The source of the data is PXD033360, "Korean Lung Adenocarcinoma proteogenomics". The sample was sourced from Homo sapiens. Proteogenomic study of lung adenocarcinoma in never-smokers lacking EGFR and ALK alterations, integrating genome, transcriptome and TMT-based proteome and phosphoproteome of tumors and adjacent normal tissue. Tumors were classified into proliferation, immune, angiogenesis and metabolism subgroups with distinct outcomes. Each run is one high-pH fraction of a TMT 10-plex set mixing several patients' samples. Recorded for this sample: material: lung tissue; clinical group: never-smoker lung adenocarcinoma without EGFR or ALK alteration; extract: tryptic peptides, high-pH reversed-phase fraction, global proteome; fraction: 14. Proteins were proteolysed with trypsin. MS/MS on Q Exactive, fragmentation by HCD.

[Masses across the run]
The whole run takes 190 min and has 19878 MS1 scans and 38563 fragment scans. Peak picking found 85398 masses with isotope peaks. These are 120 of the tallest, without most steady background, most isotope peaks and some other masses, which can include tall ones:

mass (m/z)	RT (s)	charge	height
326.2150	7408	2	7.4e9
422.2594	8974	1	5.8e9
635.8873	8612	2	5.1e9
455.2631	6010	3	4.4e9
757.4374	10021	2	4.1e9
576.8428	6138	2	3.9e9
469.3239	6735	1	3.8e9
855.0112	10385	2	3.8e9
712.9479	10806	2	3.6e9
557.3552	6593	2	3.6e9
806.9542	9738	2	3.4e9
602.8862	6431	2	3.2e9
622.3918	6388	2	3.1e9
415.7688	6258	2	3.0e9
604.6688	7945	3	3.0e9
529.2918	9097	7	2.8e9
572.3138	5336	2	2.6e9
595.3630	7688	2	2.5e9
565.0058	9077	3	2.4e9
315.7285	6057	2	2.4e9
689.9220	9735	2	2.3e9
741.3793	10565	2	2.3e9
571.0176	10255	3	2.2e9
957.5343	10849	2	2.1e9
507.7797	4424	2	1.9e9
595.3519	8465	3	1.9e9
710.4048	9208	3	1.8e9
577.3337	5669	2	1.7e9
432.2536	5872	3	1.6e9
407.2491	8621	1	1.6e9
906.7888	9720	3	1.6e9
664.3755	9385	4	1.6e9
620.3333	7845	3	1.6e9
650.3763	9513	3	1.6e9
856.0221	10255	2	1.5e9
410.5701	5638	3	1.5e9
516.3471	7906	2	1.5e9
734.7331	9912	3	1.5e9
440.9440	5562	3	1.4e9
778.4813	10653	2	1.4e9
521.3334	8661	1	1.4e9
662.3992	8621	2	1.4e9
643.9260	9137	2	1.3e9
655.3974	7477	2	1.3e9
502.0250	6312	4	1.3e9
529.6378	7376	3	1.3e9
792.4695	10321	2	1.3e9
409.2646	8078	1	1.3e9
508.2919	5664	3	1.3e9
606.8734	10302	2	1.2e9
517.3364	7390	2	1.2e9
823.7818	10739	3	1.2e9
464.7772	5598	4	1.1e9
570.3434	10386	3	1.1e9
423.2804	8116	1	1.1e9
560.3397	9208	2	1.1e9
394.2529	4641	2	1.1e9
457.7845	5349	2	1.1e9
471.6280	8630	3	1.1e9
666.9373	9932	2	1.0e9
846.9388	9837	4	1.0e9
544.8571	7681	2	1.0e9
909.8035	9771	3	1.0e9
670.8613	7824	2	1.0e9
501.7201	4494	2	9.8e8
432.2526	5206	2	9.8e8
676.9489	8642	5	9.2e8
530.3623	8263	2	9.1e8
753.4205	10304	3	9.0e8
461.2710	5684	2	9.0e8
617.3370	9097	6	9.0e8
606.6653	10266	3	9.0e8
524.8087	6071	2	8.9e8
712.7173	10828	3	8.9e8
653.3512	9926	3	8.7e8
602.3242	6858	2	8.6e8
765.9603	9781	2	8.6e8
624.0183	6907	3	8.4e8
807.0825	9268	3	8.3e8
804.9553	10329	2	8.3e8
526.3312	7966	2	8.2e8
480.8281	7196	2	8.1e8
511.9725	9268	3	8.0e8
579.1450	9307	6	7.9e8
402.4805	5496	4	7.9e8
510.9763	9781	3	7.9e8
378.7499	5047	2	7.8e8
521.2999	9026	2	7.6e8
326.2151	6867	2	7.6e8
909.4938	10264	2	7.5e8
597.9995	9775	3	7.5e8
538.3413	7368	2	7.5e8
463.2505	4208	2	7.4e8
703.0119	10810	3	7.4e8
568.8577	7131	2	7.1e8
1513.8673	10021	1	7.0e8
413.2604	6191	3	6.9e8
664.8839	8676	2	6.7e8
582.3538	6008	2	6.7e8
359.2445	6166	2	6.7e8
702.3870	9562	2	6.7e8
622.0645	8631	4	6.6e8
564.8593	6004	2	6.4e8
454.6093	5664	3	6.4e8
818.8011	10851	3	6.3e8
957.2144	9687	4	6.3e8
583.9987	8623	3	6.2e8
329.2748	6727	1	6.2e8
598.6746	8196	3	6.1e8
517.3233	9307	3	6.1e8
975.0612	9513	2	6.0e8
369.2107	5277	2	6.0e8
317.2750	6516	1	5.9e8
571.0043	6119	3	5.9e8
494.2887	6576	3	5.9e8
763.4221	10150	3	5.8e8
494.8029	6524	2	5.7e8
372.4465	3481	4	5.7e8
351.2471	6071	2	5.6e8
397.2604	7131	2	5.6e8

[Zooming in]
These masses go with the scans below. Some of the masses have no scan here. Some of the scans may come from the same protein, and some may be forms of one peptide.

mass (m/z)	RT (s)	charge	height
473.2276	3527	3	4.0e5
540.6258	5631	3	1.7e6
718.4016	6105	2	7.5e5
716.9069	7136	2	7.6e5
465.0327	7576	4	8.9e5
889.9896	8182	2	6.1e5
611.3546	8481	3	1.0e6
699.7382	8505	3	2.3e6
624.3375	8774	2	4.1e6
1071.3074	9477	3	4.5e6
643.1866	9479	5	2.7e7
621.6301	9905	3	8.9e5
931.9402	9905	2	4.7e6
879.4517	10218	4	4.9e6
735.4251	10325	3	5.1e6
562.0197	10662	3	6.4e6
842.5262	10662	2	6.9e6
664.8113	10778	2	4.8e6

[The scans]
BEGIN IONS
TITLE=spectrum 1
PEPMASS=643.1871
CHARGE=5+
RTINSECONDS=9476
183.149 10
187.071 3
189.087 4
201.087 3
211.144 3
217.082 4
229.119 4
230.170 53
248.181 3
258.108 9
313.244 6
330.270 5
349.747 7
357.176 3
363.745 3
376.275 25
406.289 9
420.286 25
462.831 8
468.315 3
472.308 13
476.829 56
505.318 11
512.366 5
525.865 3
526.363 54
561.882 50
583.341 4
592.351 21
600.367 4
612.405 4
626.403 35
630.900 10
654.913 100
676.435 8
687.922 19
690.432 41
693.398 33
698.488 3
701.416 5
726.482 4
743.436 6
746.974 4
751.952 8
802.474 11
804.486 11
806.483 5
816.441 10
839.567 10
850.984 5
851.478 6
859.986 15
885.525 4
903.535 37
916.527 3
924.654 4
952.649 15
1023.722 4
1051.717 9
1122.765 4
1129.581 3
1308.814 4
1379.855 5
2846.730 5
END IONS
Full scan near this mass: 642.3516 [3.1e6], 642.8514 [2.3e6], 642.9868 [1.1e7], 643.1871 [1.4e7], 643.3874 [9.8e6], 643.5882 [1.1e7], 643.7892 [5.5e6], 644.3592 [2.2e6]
Fragment assignments:
m/z 183.15: internal PI-CO
m/z 187.07: internal EG
m/z 189.09: internal TS
m/z 201.09: internal AE
m/z 211.14: internal PI
m/z 217.08: internal DT
m/z 229.12: internal ID
m/z 230.17: intact tag
m/z 258.11: internal AEG
m/z 357.18: internal VAEG
m/z 363.75: b4++
m/z 376.28: y1
m/z 420.29: b5++
m/z 468.32: b6-NH3++
m/z 472.31: internal NK[+229.1629]
m/z 476.83: b6++
m/z 505.32: y2
m/z 526.36: b7++
m/z 561.88: b8++
m/z 592.35: y3
m/z 600.37: internal QNK[+229.1629]
m/z 626.40: b9++
m/z 630.90: y7++
m/z 654.91: b10++
m/z 687.92: y8++
m/z 690.43: b11++
m/z 693.40: y4
m/z 698.49: a4
m/z 701.42: internal TQNK[+229.1629]
m/z 726.48: b4
m/z 743.44: y9-NH3++
m/z 746.97: b12++
m/z 751.95: y9++
m/z 802.47: y10++
m/z 804.49: b13++
m/z 806.48: y5
m/z 839.57: b5
m/z 850.98: y11-H2O++
m/z 851.48: y11-NH3++
m/z 859.99: y11++
m/z 885.53: y6-H2O
m/z 903.54: y6
m/z 916.53: y12++
m/z 924.65: a6
m/z 952.65: b6
m/z 1023.72: a7
m/z 1051.72: b7
m/z 1122.77: b8
m/z 1308.81: b10
m/z 1379.86: b11
Peptide call: [+229.1629]-RLNIIIVAEGAIDTQNK[+229.1629]PITSEK[+229.1629] selected as M+1
Posterior probability: 99%
Source protein: ATP-dependent 6-phosphofructokinase, platelet type (PFKP, Q01813)

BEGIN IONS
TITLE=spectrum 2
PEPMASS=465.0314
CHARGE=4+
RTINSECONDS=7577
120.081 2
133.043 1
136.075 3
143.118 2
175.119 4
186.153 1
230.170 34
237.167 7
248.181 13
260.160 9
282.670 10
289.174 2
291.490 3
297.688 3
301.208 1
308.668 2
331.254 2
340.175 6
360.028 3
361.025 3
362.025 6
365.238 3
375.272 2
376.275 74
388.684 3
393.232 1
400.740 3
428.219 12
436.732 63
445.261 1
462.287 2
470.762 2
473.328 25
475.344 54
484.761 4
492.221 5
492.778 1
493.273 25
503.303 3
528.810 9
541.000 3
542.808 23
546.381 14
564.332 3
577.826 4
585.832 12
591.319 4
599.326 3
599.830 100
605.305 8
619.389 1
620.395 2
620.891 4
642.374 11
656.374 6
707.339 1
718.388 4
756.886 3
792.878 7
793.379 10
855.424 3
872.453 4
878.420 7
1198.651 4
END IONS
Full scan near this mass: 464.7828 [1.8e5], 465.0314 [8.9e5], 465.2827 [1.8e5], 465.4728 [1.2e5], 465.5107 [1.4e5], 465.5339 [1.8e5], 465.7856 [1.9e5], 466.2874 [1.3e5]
Fragment assignments:
m/z 136.08: immonium Y
m/z 230.17: intact tag
m/z 289.17: b3-NH3++
m/z 291.49: b5+++
m/z 297.69: b3++
m/z 301.21: b1
m/z 376.28: y1
m/z 428.22: b5-NH3++
m/z 436.73: b5++
m/z 475.34: y2
m/z 484.76: b6-NH3++
m/z 493.27: b6++
m/z 542.81: b7++
m/z 546.38: y3
m/z 591.32: b8-NH3++
m/z 599.83: b8++
m/z 656.37: b9++
m/z 855.42: b5-NH3
m/z 872.45: b5
m/z 1198.65: b8
Peptide call: [+229.1629]-AHRYDLVNLAVK[+229.1629]
Posterior probability: 99%
Source protein: Metalloreductase STEAP3 (STEAP3, Q658P3)

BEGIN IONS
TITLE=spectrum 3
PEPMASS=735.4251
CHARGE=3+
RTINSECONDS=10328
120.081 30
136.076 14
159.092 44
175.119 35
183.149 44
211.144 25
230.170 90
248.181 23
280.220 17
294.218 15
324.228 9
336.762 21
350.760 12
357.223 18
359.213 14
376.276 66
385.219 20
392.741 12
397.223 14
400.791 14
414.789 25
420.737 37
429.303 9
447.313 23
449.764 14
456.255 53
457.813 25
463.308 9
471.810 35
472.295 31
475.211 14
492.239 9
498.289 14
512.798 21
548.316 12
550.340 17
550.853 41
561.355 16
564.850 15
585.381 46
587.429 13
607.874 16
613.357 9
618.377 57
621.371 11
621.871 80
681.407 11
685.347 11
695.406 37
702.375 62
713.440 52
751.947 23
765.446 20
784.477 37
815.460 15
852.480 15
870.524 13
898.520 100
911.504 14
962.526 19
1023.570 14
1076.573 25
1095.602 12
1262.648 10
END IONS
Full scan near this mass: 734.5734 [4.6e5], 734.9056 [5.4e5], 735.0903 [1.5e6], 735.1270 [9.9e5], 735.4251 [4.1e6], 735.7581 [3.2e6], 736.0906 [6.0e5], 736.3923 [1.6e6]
Fragment assignments:
m/z 120.08: immonium F
m/z 159.09: immonium W
m/z 175.12: y1
m/z 230.17: intact tag
m/z 294.22: b1++
m/z 324.23: internal LPL
m/z 350.76: b2++
m/z 397.22: internal PLW
m/z 414.79: b3++
m/z 471.81: b4++
m/z 475.21: y3-NH3
m/z 492.24: y3
m/z 564.85: b5++
m/z 587.43: b1
m/z 613.36: b6-NH3++
m/z 621.87: b6++
m/z 685.35: y5-NH3
m/z 695.41: b7++
m/z 702.38: y5
m/z 751.95: b8++
m/z 815.46: y6
m/z 962.53: y7
m/z 1076.57: y8
m/z 1262.65: y9
Peptide call: [+229.1629]-K[+229.1629]LQNWNFLPLWMR
Posterior probability: 99%
Source protein: Sodium-dependent phosphate transport protein 2B (SLC34A2, O95436)

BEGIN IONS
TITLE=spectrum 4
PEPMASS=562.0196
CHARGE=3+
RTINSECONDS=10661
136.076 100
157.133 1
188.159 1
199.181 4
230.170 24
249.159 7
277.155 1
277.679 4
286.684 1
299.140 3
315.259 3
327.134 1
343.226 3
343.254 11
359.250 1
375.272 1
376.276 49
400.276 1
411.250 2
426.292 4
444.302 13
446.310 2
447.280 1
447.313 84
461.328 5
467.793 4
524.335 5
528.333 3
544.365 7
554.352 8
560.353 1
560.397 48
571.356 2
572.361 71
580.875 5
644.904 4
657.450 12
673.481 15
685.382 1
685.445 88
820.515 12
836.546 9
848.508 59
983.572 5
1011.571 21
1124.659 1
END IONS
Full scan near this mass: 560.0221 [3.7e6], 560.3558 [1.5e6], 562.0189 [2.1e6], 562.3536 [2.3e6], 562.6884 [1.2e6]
Fragment assignments:
m/z 136.08: immonium Y
m/z 230.17: intact tag
m/z 249.16: internal LY-CO
m/z 277.16: internal LY
m/z 299.14: internal YY-CO
m/z 315.26: a1
m/z 327.13: internal YY
m/z 343.25: b1
m/z 359.25: y1-NH3
m/z 376.28: y1
m/z 426.29: b2-H2O
m/z 444.30: b2
m/z 447.31: y2
m/z 544.37: a3
m/z 554.35: b3-H2O
m/z 560.40: y3
m/z 572.36: b3
m/z 657.45: a4
m/z 673.48: y4
m/z 685.45: b4
m/z 820.52: a5
m/z 836.55: y5
m/z 848.51: b5
m/z 983.57: a6
m/z 1011.57: b6
m/z 1124.66: b7
Peptide call: [+229.1629]-LTQLYYLLAK[+229.1629]
Posterior probability: 99%
Source protein: ADP-ribosylhydrolase ARH1 (ADPRH, P54922)

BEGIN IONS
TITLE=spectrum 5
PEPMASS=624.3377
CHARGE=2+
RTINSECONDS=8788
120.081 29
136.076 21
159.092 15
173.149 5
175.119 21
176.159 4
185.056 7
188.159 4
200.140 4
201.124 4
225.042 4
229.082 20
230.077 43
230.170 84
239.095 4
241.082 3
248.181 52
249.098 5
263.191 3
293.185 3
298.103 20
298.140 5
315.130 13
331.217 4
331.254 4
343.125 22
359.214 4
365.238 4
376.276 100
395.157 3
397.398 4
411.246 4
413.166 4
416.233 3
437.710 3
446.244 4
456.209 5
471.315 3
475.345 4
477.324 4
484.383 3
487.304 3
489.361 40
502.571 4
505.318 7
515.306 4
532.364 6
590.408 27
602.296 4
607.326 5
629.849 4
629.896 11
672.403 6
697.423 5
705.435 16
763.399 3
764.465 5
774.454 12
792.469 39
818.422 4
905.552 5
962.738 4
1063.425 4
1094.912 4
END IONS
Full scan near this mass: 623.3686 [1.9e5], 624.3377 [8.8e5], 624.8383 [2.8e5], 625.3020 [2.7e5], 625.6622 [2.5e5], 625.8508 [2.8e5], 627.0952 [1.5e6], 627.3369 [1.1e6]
Fragment assignments:
m/z 229.08: b2
m/z 230.17: intact tag
m/z 315.13: a3
m/z 343.13: b3
m/z 376.28: y1
m/z 456.21: b4
m/z 489.36: y2
m/z 590.41: y3
m/z 705.44: y4
m/z 774.45: y5-H2O
m/z 792.47: y5
m/z 905.55: y6
Peptide call: [+42.0106]-ADNLSDTLK[+229.1629]
Posterior probability: 99%
Source protein: a variant or close relative of Rap1 GTPase-GDP dissociation stimulator 1 (RAP1GDS1, P52306)

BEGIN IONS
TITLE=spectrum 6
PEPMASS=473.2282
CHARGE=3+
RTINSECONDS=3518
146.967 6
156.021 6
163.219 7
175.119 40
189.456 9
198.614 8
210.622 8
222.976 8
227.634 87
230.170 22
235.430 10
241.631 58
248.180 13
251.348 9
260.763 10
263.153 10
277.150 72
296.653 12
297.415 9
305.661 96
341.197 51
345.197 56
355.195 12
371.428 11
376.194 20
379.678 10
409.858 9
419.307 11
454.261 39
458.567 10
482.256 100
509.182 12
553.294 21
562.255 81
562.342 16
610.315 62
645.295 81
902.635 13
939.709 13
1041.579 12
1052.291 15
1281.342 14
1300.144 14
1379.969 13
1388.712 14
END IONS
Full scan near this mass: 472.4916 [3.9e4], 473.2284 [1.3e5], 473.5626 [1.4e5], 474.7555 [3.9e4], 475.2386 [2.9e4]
Fragment assignments:
m/z 175.12: y1
m/z 230.17: intact tag
m/z 241.63: b2++
m/z 277.15: b3++
m/z 296.65: b4-H2O++
m/z 305.66: b4++
m/z 345.20: b1
m/z 355.20: b5++
m/z 376.19: y3
m/z 454.26: a2
m/z 482.26: b2
m/z 553.29: b3
m/z 562.26: y5
m/z 610.32: b4
m/z 645.30: y6-CH4SO
Peptide call: [+229.1629]-DHAGVM[+15.9949]GESNR
Posterior probability: 99%
Source protein: Rap1 GTPase-GDP dissociation stimulator 1 (RAP1GDS1, P52306)

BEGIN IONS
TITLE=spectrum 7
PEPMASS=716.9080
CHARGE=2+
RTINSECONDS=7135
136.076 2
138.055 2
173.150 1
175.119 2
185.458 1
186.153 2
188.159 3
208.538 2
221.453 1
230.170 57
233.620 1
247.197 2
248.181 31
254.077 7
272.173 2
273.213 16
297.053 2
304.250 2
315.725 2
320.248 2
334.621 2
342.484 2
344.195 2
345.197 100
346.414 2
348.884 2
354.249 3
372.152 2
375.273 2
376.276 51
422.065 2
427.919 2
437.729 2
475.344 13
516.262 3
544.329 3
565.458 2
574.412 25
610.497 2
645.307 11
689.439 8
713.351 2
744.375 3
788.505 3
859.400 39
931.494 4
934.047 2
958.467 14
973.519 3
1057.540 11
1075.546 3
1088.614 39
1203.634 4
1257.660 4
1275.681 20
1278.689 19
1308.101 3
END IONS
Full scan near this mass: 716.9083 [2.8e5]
Fragment assignments:
m/z 230.17: intact tag
m/z 345.20: b1
m/z 376.28: y1
m/z 475.34: y2
m/z 516.26: b4
m/z 574.41: y3
m/z 645.31: b5
m/z 689.44: y4
m/z 744.38: b6
m/z 788.51: y5
m/z 859.40: b7
m/z 958.47: b8
m/z 1057.54: b9
m/z 1088.61: y9
Peptide call: [+229.1629]-N[+0.9840]GGGEVDVVK[+229.1629]
Posterior probability: 99%
Source protein: N-myc-interactor (NMI, Q13287)

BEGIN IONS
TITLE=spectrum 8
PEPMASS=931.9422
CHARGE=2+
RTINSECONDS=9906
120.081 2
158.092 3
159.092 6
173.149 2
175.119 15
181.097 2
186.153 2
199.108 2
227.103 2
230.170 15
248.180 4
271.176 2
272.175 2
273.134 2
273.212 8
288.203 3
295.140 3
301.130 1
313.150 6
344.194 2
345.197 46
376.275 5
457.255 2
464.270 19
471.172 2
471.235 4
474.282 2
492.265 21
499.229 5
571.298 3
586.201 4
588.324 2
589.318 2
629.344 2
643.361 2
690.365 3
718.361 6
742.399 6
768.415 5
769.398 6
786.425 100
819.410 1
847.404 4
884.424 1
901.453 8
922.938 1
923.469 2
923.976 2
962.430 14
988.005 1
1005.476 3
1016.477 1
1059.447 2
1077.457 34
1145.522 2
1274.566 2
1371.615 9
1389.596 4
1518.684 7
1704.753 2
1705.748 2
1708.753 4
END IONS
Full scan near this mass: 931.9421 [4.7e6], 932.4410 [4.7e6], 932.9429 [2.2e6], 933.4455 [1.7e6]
Fragment assignments:
m/z 120.08: immonium F
m/z 158.09: y1-NH3
m/z 159.09: immonium W
m/z 175.12: y1
m/z 181.10: internal PT-H2O
m/z 199.11: internal PT
m/z 227.10: internal PE
m/z 230.17: intact tag
m/z 271.18: y2-NH3
m/z 273.13: internal NW-CO
m/z 288.20: y2
m/z 295.14: internal PTN-H2O
m/z 301.13: internal NW
m/z 313.15: internal PTN
m/z 345.20: b1
m/z 457.26: y3-NH3
m/z 464.27: a2
m/z 471.17: internal PEED
m/z 474.28: y3
m/z 492.27: b2
m/z 499.23: internal PTNW
m/z 586.20: internal PEEDD
m/z 588.32: y4
m/z 589.32: b3
m/z 690.37: a4
m/z 718.36: b4
m/z 768.42: y6-H2O
m/z 769.40: y6-NH3
m/z 786.43: y6
m/z 819.41: a5
m/z 847.40: b5
m/z 884.42: y7-NH3
m/z 901.45: y7
m/z 922.94: parent-H2O++
m/z 962.43: b6
m/z 1016.48: y8
m/z 1059.45: b7-H2O
m/z 1077.46: b7
m/z 1145.52: y9
m/z 1274.57: y10
m/z 1371.62: y11
m/z 1389.60: b10
m/z 1518.68: y12
Peptide call: [+229.1629]-DFPEEDDPTNWLR
Posterior probability: 99%
Source protein: Neutrophil cytosol factor 4 (NCF4, Q15080)

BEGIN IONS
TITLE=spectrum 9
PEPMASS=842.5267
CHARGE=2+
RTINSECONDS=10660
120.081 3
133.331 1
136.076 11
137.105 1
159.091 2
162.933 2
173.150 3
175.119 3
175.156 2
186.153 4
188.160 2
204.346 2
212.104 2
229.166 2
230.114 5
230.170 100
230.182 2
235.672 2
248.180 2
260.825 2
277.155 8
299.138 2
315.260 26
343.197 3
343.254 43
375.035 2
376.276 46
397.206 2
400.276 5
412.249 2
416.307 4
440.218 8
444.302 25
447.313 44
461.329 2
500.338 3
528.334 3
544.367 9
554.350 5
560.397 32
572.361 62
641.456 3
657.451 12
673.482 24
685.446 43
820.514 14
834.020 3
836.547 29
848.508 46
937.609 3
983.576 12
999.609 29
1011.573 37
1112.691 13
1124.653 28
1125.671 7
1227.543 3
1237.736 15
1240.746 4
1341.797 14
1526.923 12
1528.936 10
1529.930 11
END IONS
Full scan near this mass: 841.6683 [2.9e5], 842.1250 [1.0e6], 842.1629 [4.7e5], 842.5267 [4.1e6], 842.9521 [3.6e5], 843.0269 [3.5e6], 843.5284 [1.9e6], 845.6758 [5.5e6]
Same neutral mass as scan 4, in a different charge state and at about the same time. Recurring here: scan 4's b5, b6, b7, y1, y2, y3, y4 and y5.
Fragment assignments:
m/z 136.08: immonium Y
m/z 212.10: internal TQ-H2O
m/z 230.11: internal TQ
m/z 230.17: intact tag
m/z 277.16: internal LY
m/z 315.26: a1
m/z 343.20: internal TQL
m/z 343.25: b1
m/z 376.28: y1
m/z 416.31: a2
m/z 440.22: internal LYY
m/z 444.30: b2
m/z 447.31: y2
m/z 544.37: a3
m/z 554.35: b3-H2O
m/z 560.40: y3
m/z 572.36: b3
m/z 657.45: a4
m/z 673.48: y4
m/z 685.45: b4
m/z 820.51: a5
m/z 834.02: parent-NH3++
m/z 836.55: y5
m/z 848.51: b5
m/z 983.58: a6
m/z 999.61: y6
m/z 1011.57: b6
m/z 1112.69: y7
m/z 1124.65: b7
m/z 1237.74: b8
m/z 1240.75: y8
m/z 1341.80: y9
Peptide call: [+229.1629]-LTQLYYLLAK[+229.1629]
Posterior probability: 99%
Source protein: ADP-ribosylhydrolase ARH1 (ADPRH, P54922)

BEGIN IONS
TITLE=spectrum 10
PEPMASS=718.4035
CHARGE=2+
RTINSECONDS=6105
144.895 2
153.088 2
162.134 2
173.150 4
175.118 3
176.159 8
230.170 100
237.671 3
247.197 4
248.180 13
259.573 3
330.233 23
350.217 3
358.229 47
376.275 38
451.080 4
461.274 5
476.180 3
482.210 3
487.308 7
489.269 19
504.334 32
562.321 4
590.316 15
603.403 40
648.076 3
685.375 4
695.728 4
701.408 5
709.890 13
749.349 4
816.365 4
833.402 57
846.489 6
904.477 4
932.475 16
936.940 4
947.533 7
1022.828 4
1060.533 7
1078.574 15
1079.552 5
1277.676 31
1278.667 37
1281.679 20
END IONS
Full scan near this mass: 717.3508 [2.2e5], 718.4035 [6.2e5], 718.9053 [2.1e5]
Fragment assignments:
m/z 230.17: intact tag
m/z 330.23: a1
m/z 358.23: b1
m/z 376.28: y1
m/z 461.27: a2
m/z 476.18: internal MTQD
m/z 487.31: y2-NH3
m/z 489.27: b2
m/z 504.33: y2
m/z 562.32: a3
m/z 590.32: b3
m/z 603.40: y3
m/z 701.41: y4-NH3
m/z 709.89: parent-NH3++
m/z 833.40: b5
m/z 846.49: y5
m/z 904.48: a6
m/z 932.48: b6
m/z 947.53: y6
m/z 1060.53: b7
m/z 1078.57: y7
Peptide call: [+229.1629]-QMTQDVQK[+229.1629]
Posterior probability: 99%
Source protein: ATP-dependent 6-phosphofructokinase, platelet type (PFKP, Q01813)

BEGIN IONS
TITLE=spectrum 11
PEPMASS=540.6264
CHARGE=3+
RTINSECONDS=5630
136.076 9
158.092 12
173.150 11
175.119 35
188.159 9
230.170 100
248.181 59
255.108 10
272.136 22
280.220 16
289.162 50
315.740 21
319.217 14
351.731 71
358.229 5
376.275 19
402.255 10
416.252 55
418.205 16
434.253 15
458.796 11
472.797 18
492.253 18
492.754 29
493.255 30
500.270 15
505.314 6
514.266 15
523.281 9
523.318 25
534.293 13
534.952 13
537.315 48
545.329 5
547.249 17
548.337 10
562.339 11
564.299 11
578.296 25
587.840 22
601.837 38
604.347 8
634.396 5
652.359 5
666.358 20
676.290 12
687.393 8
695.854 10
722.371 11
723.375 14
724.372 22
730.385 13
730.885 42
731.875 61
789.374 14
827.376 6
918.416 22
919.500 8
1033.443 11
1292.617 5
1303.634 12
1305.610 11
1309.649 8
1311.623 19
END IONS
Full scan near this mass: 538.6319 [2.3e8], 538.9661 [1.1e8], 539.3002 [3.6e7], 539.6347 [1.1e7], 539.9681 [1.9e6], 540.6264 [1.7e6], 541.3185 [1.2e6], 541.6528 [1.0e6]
Fragment assignments:
m/z 158.09: y1-NH3
m/z 175.12: y1
m/z 230.17: intact tag
m/z 272.14: y2-NH3
m/z 289.16: y2
m/z 351.73: b2++
m/z 416.25: b3++
m/z 418.21: y3
m/z 472.80: b4++
m/z 534.95: parent-NH3+++
m/z 537.32: b5++
m/z 547.25: y4
m/z 601.84: b6++
m/z 666.36: b7++
m/z 676.29: y5
m/z 723.38: b8++
m/z 789.37: y6
m/z 918.42: y7
m/z 1033.44: y8
Peptide call: [+229.1629]-K[+229.1629]DELEEENR
Posterior probability: 99%
Source protein: Sorting nexin-29 (SNX29, Q8TEQ0)

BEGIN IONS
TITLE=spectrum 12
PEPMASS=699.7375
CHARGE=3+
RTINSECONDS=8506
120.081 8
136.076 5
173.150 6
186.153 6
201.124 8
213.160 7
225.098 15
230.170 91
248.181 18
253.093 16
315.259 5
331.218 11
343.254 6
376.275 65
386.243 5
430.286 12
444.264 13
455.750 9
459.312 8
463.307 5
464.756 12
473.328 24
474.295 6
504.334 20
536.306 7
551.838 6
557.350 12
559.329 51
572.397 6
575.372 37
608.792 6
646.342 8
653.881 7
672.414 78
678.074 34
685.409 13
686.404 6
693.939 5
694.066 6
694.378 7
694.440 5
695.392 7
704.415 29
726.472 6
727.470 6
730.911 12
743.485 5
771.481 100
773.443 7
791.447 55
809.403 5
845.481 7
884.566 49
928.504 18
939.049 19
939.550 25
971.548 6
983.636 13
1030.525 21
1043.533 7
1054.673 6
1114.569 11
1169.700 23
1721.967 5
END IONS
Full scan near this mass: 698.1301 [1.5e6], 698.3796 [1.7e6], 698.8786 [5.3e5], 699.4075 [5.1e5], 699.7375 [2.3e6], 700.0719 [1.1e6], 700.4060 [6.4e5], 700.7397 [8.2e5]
Fragment assignments:
m/z 213.16: internal LV
m/z 225.10: internal HS
m/z 230.17: intact tag
m/z 253.09: internal DH
m/z 331.22: b1
m/z 376.28: y1
m/z 430.29: b2
m/z 455.75: y6-H2O++
m/z 464.76: y6++
m/z 504.33: y2
m/z 559.33: b3
m/z 575.37: y3
m/z 653.88: b10++
m/z 672.41: b4
m/z 686.40: y4-H2O
m/z 694.07: parent-NH3+++
m/z 704.42: y4
m/z 743.49: a5
m/z 771.48: b5
m/z 773.44: y5-H2O
m/z 791.45: y5
m/z 884.57: b6
m/z 928.50: y6
m/z 983.64: b7
m/z 1043.53: y7
m/z 1054.67: b8
m/z 1114.57: y8
m/z 1169.70: b9
Peptide call: [+229.1629]-TVELVIVADHSEAQK[+229.1629]
Posterior probability: 99%
Source protein: Disintegrin and metalloproteinase domain-containing protein 15 (ADAM15, Q13444)

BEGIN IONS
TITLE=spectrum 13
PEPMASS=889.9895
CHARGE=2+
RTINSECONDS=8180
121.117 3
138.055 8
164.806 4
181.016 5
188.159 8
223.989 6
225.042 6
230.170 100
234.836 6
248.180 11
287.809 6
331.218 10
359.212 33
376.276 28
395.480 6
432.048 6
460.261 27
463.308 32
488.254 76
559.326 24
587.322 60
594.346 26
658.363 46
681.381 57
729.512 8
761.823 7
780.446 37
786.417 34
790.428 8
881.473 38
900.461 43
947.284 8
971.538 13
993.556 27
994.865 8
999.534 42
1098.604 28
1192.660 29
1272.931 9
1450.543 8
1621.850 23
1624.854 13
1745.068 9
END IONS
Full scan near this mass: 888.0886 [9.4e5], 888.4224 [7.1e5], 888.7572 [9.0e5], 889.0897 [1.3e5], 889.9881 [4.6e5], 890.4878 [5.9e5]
Fragment assignments:
m/z 230.17: intact tag
m/z 331.22: a1
m/z 359.21: b1
m/z 376.28: y1
m/z 460.26: a2
m/z 463.31: y2
m/z 488.25: b2
m/z 559.33: a3
m/z 587.32: b3
m/z 594.35: y3
m/z 658.36: b4
m/z 681.38: y4
m/z 780.45: y5
m/z 786.42: b5
m/z 881.47: parent-NH3++
m/z 900.46: b6
m/z 971.54: a7
m/z 993.56: y7
m/z 999.53: b7
m/z 1098.60: b8
m/z 1192.66: y9
Peptide call: [+229.1629]-EEVAQNVVSMSK[+229.1629]
Posterior probability: 99%
Source protein: N-myc-interactor (NMI, Q13287)

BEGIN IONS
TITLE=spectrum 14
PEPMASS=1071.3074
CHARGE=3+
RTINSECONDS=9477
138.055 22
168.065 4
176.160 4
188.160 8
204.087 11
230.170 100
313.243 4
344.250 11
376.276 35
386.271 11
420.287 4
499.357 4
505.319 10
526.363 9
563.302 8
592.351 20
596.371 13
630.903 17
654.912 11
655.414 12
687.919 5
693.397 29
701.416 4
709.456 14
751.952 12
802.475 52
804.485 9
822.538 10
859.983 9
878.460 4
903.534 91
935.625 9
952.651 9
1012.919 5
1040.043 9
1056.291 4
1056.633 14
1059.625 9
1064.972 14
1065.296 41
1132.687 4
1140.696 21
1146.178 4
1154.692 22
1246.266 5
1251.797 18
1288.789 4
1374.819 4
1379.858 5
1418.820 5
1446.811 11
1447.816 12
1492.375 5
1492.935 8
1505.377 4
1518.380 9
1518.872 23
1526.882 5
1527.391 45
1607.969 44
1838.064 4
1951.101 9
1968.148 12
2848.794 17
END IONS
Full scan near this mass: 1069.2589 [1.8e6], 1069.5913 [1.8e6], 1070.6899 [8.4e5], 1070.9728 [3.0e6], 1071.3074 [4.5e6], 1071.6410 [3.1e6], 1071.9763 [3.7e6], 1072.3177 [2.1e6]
Fragment assignments:
m/z 230.17: intact tag
m/z 376.28: y1
m/z 386.27: b1
m/z 420.29: b5++
m/z 499.36: b2
m/z 505.32: y2
m/z 526.36: b7++
m/z 592.35: y3
m/z 596.37: b3-NH3
m/z 630.90: y7++
m/z 654.91: b10++
m/z 655.41: b10++ isotope
m/z 687.92: y8++
m/z 693.40: y4
m/z 701.42: internal TQNK[+229.1629]
m/z 709.46: b4-NH3
m/z 751.95: y9++
m/z 802.48: y10++
m/z 804.49: b13++
m/z 822.54: b5-NH3
m/z 859.98: y11++
m/z 903.53: y6
m/z 935.63: b6-NH3
m/z 952.65: b6
m/z 1064.97: parent-H2O+++
m/z 1065.30: parent-NH3+++
m/z 1146.18: b17-NH3++
m/z 1154.69: b17++
m/z 1251.80: b9
m/z 1379.86: b11
m/z 1492.94: b12
m/z 1607.97: b13
m/z 1951.10: b16
Peptide call: [+229.1629]-RLNIIIVAEGAIDTQNK[+229.1629]PITSEK[+229.1629] selected as M+1
Posterior probability: 99%
Source protein: ATP-dependent 6-phosphofructokinase, platelet type (PFKP, Q01813)

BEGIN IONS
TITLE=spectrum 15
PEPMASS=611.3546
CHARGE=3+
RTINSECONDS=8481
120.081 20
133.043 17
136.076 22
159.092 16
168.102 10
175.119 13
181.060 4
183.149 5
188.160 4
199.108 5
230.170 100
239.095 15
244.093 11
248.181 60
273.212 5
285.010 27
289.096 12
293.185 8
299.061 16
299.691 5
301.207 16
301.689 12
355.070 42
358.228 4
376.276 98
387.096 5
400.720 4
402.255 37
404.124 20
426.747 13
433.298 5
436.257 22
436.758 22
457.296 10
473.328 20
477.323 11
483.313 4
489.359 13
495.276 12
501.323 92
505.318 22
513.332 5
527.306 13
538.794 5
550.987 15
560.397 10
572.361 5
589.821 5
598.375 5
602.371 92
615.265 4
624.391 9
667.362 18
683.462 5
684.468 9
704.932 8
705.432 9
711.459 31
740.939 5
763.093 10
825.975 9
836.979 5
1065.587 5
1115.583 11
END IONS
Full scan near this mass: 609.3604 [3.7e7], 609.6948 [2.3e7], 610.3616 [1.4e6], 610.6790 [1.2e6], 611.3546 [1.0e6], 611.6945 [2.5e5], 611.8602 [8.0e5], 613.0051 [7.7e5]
Fragment assignments:
m/z 133.04: immonium C(cam)
m/z 230.17: intact tag
m/z 273.21: a1
m/z 301.21: b1
m/z 301.69: y3++
m/z 358.23: y4++
m/z 376.28: y1
m/z 402.26: b2
m/z 404.12: internal C[+57.0215]QD
m/z 473.33: a3
m/z 483.31: b3-H2O
m/z 501.32: b3
m/z 505.32: y2
m/z 598.38: b4
m/z 602.37: y3
m/z 683.46: a5
m/z 684.47: a5 isotope
m/z 711.46: b5
Peptide call: [+229.1629]-ATVPIC[+57.0215]QDIPEK[+229.1629] selected as M+3
Posterior probability: 90%
Source protein: Guanylate cyclase soluble subunit alpha-1 (GUCY1A1, Q02108)

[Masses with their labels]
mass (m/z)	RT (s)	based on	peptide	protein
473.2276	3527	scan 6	[+229.1629]-DHAGVM[+15.9949]GESNR	RAP1GDS1
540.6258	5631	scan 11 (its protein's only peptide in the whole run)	[+229.1629]-K[+229.1629]DELEEENR	SNX29 (rests on one peptide)
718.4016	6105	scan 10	[+229.1629]-QMTQDVQK[+229.1629]	PFKP
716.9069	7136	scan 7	[+229.1629]-N[+0.9840]GGGEVDVVK[+229.1629]	NMI
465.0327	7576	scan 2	[+229.1629]-AHRYDLVNLAVK[+229.1629]	STEAP3
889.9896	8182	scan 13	[+229.1629]-EEVAQNVVSMSK[+229.1629]	NMI
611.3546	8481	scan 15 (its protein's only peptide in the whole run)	[+229.1629]-ATVPIC[+57.0215]QDIPEK[+229.1629] selected as M+3	GUCY1A1 (rests on one peptide)
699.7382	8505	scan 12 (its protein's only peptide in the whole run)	[+229.1629]-TVELVIVADHSEAQK[+229.1629]	ADAM15 (rests on one peptide)
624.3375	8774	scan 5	[+42.0106]-ADNLSDTLK[+229.1629]	a variant or close relative of RAP1GDS1
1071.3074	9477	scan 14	[+229.1629]-RLNIIIVAEGAIDTQNK[+229.1629]PITSEK[+229.1629] selected as M+1	PFKP
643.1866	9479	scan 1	[+229.1629]-RLNIIIVAEGAIDTQNK[+229.1629]PITSEK[+229.1629] selected as M+1	PFKP
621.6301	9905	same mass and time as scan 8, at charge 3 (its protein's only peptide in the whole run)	[+229.1629]-DFPEEDDPTNWLR	NCF4 (rests on one peptide)
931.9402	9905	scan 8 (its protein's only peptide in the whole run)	[+229.1629]-DFPEEDDPTNWLR	NCF4 (rests on one peptide)
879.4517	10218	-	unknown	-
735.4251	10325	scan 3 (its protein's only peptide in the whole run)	[+229.1629]-K[+229.1629]LQNWNFLPLWMR	SLC34A2 (rests on one peptide)
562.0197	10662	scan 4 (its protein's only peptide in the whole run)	[+229.1629]-LTQLYYLLAK[+229.1629]	ADPRH (rests on one peptide)
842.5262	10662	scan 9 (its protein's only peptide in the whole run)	[+229.1629]-LTQLYYLLAK[+229.1629]	ADPRH (rests on one peptide)
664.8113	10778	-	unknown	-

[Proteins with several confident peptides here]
- Scans 1, 10 and 14: 2 peptides of ATP-dependent 6-phosphofructokinase, platelet type (PFKP, Q01813). These scans cover residues 265-287 and 362-369 of its 784 residues.
- Scans 5 and 6: 2 peptides of Rap1 GTPase-GDP dissociation stimulator 1 (RAP1GDS1, P52306) or of its close relatives.
- Scans 7 and 13: 2 peptides of N-myc-interactor (NMI, Q13287). These scans cover residues 112-123 and 285-294 of its 307 residues.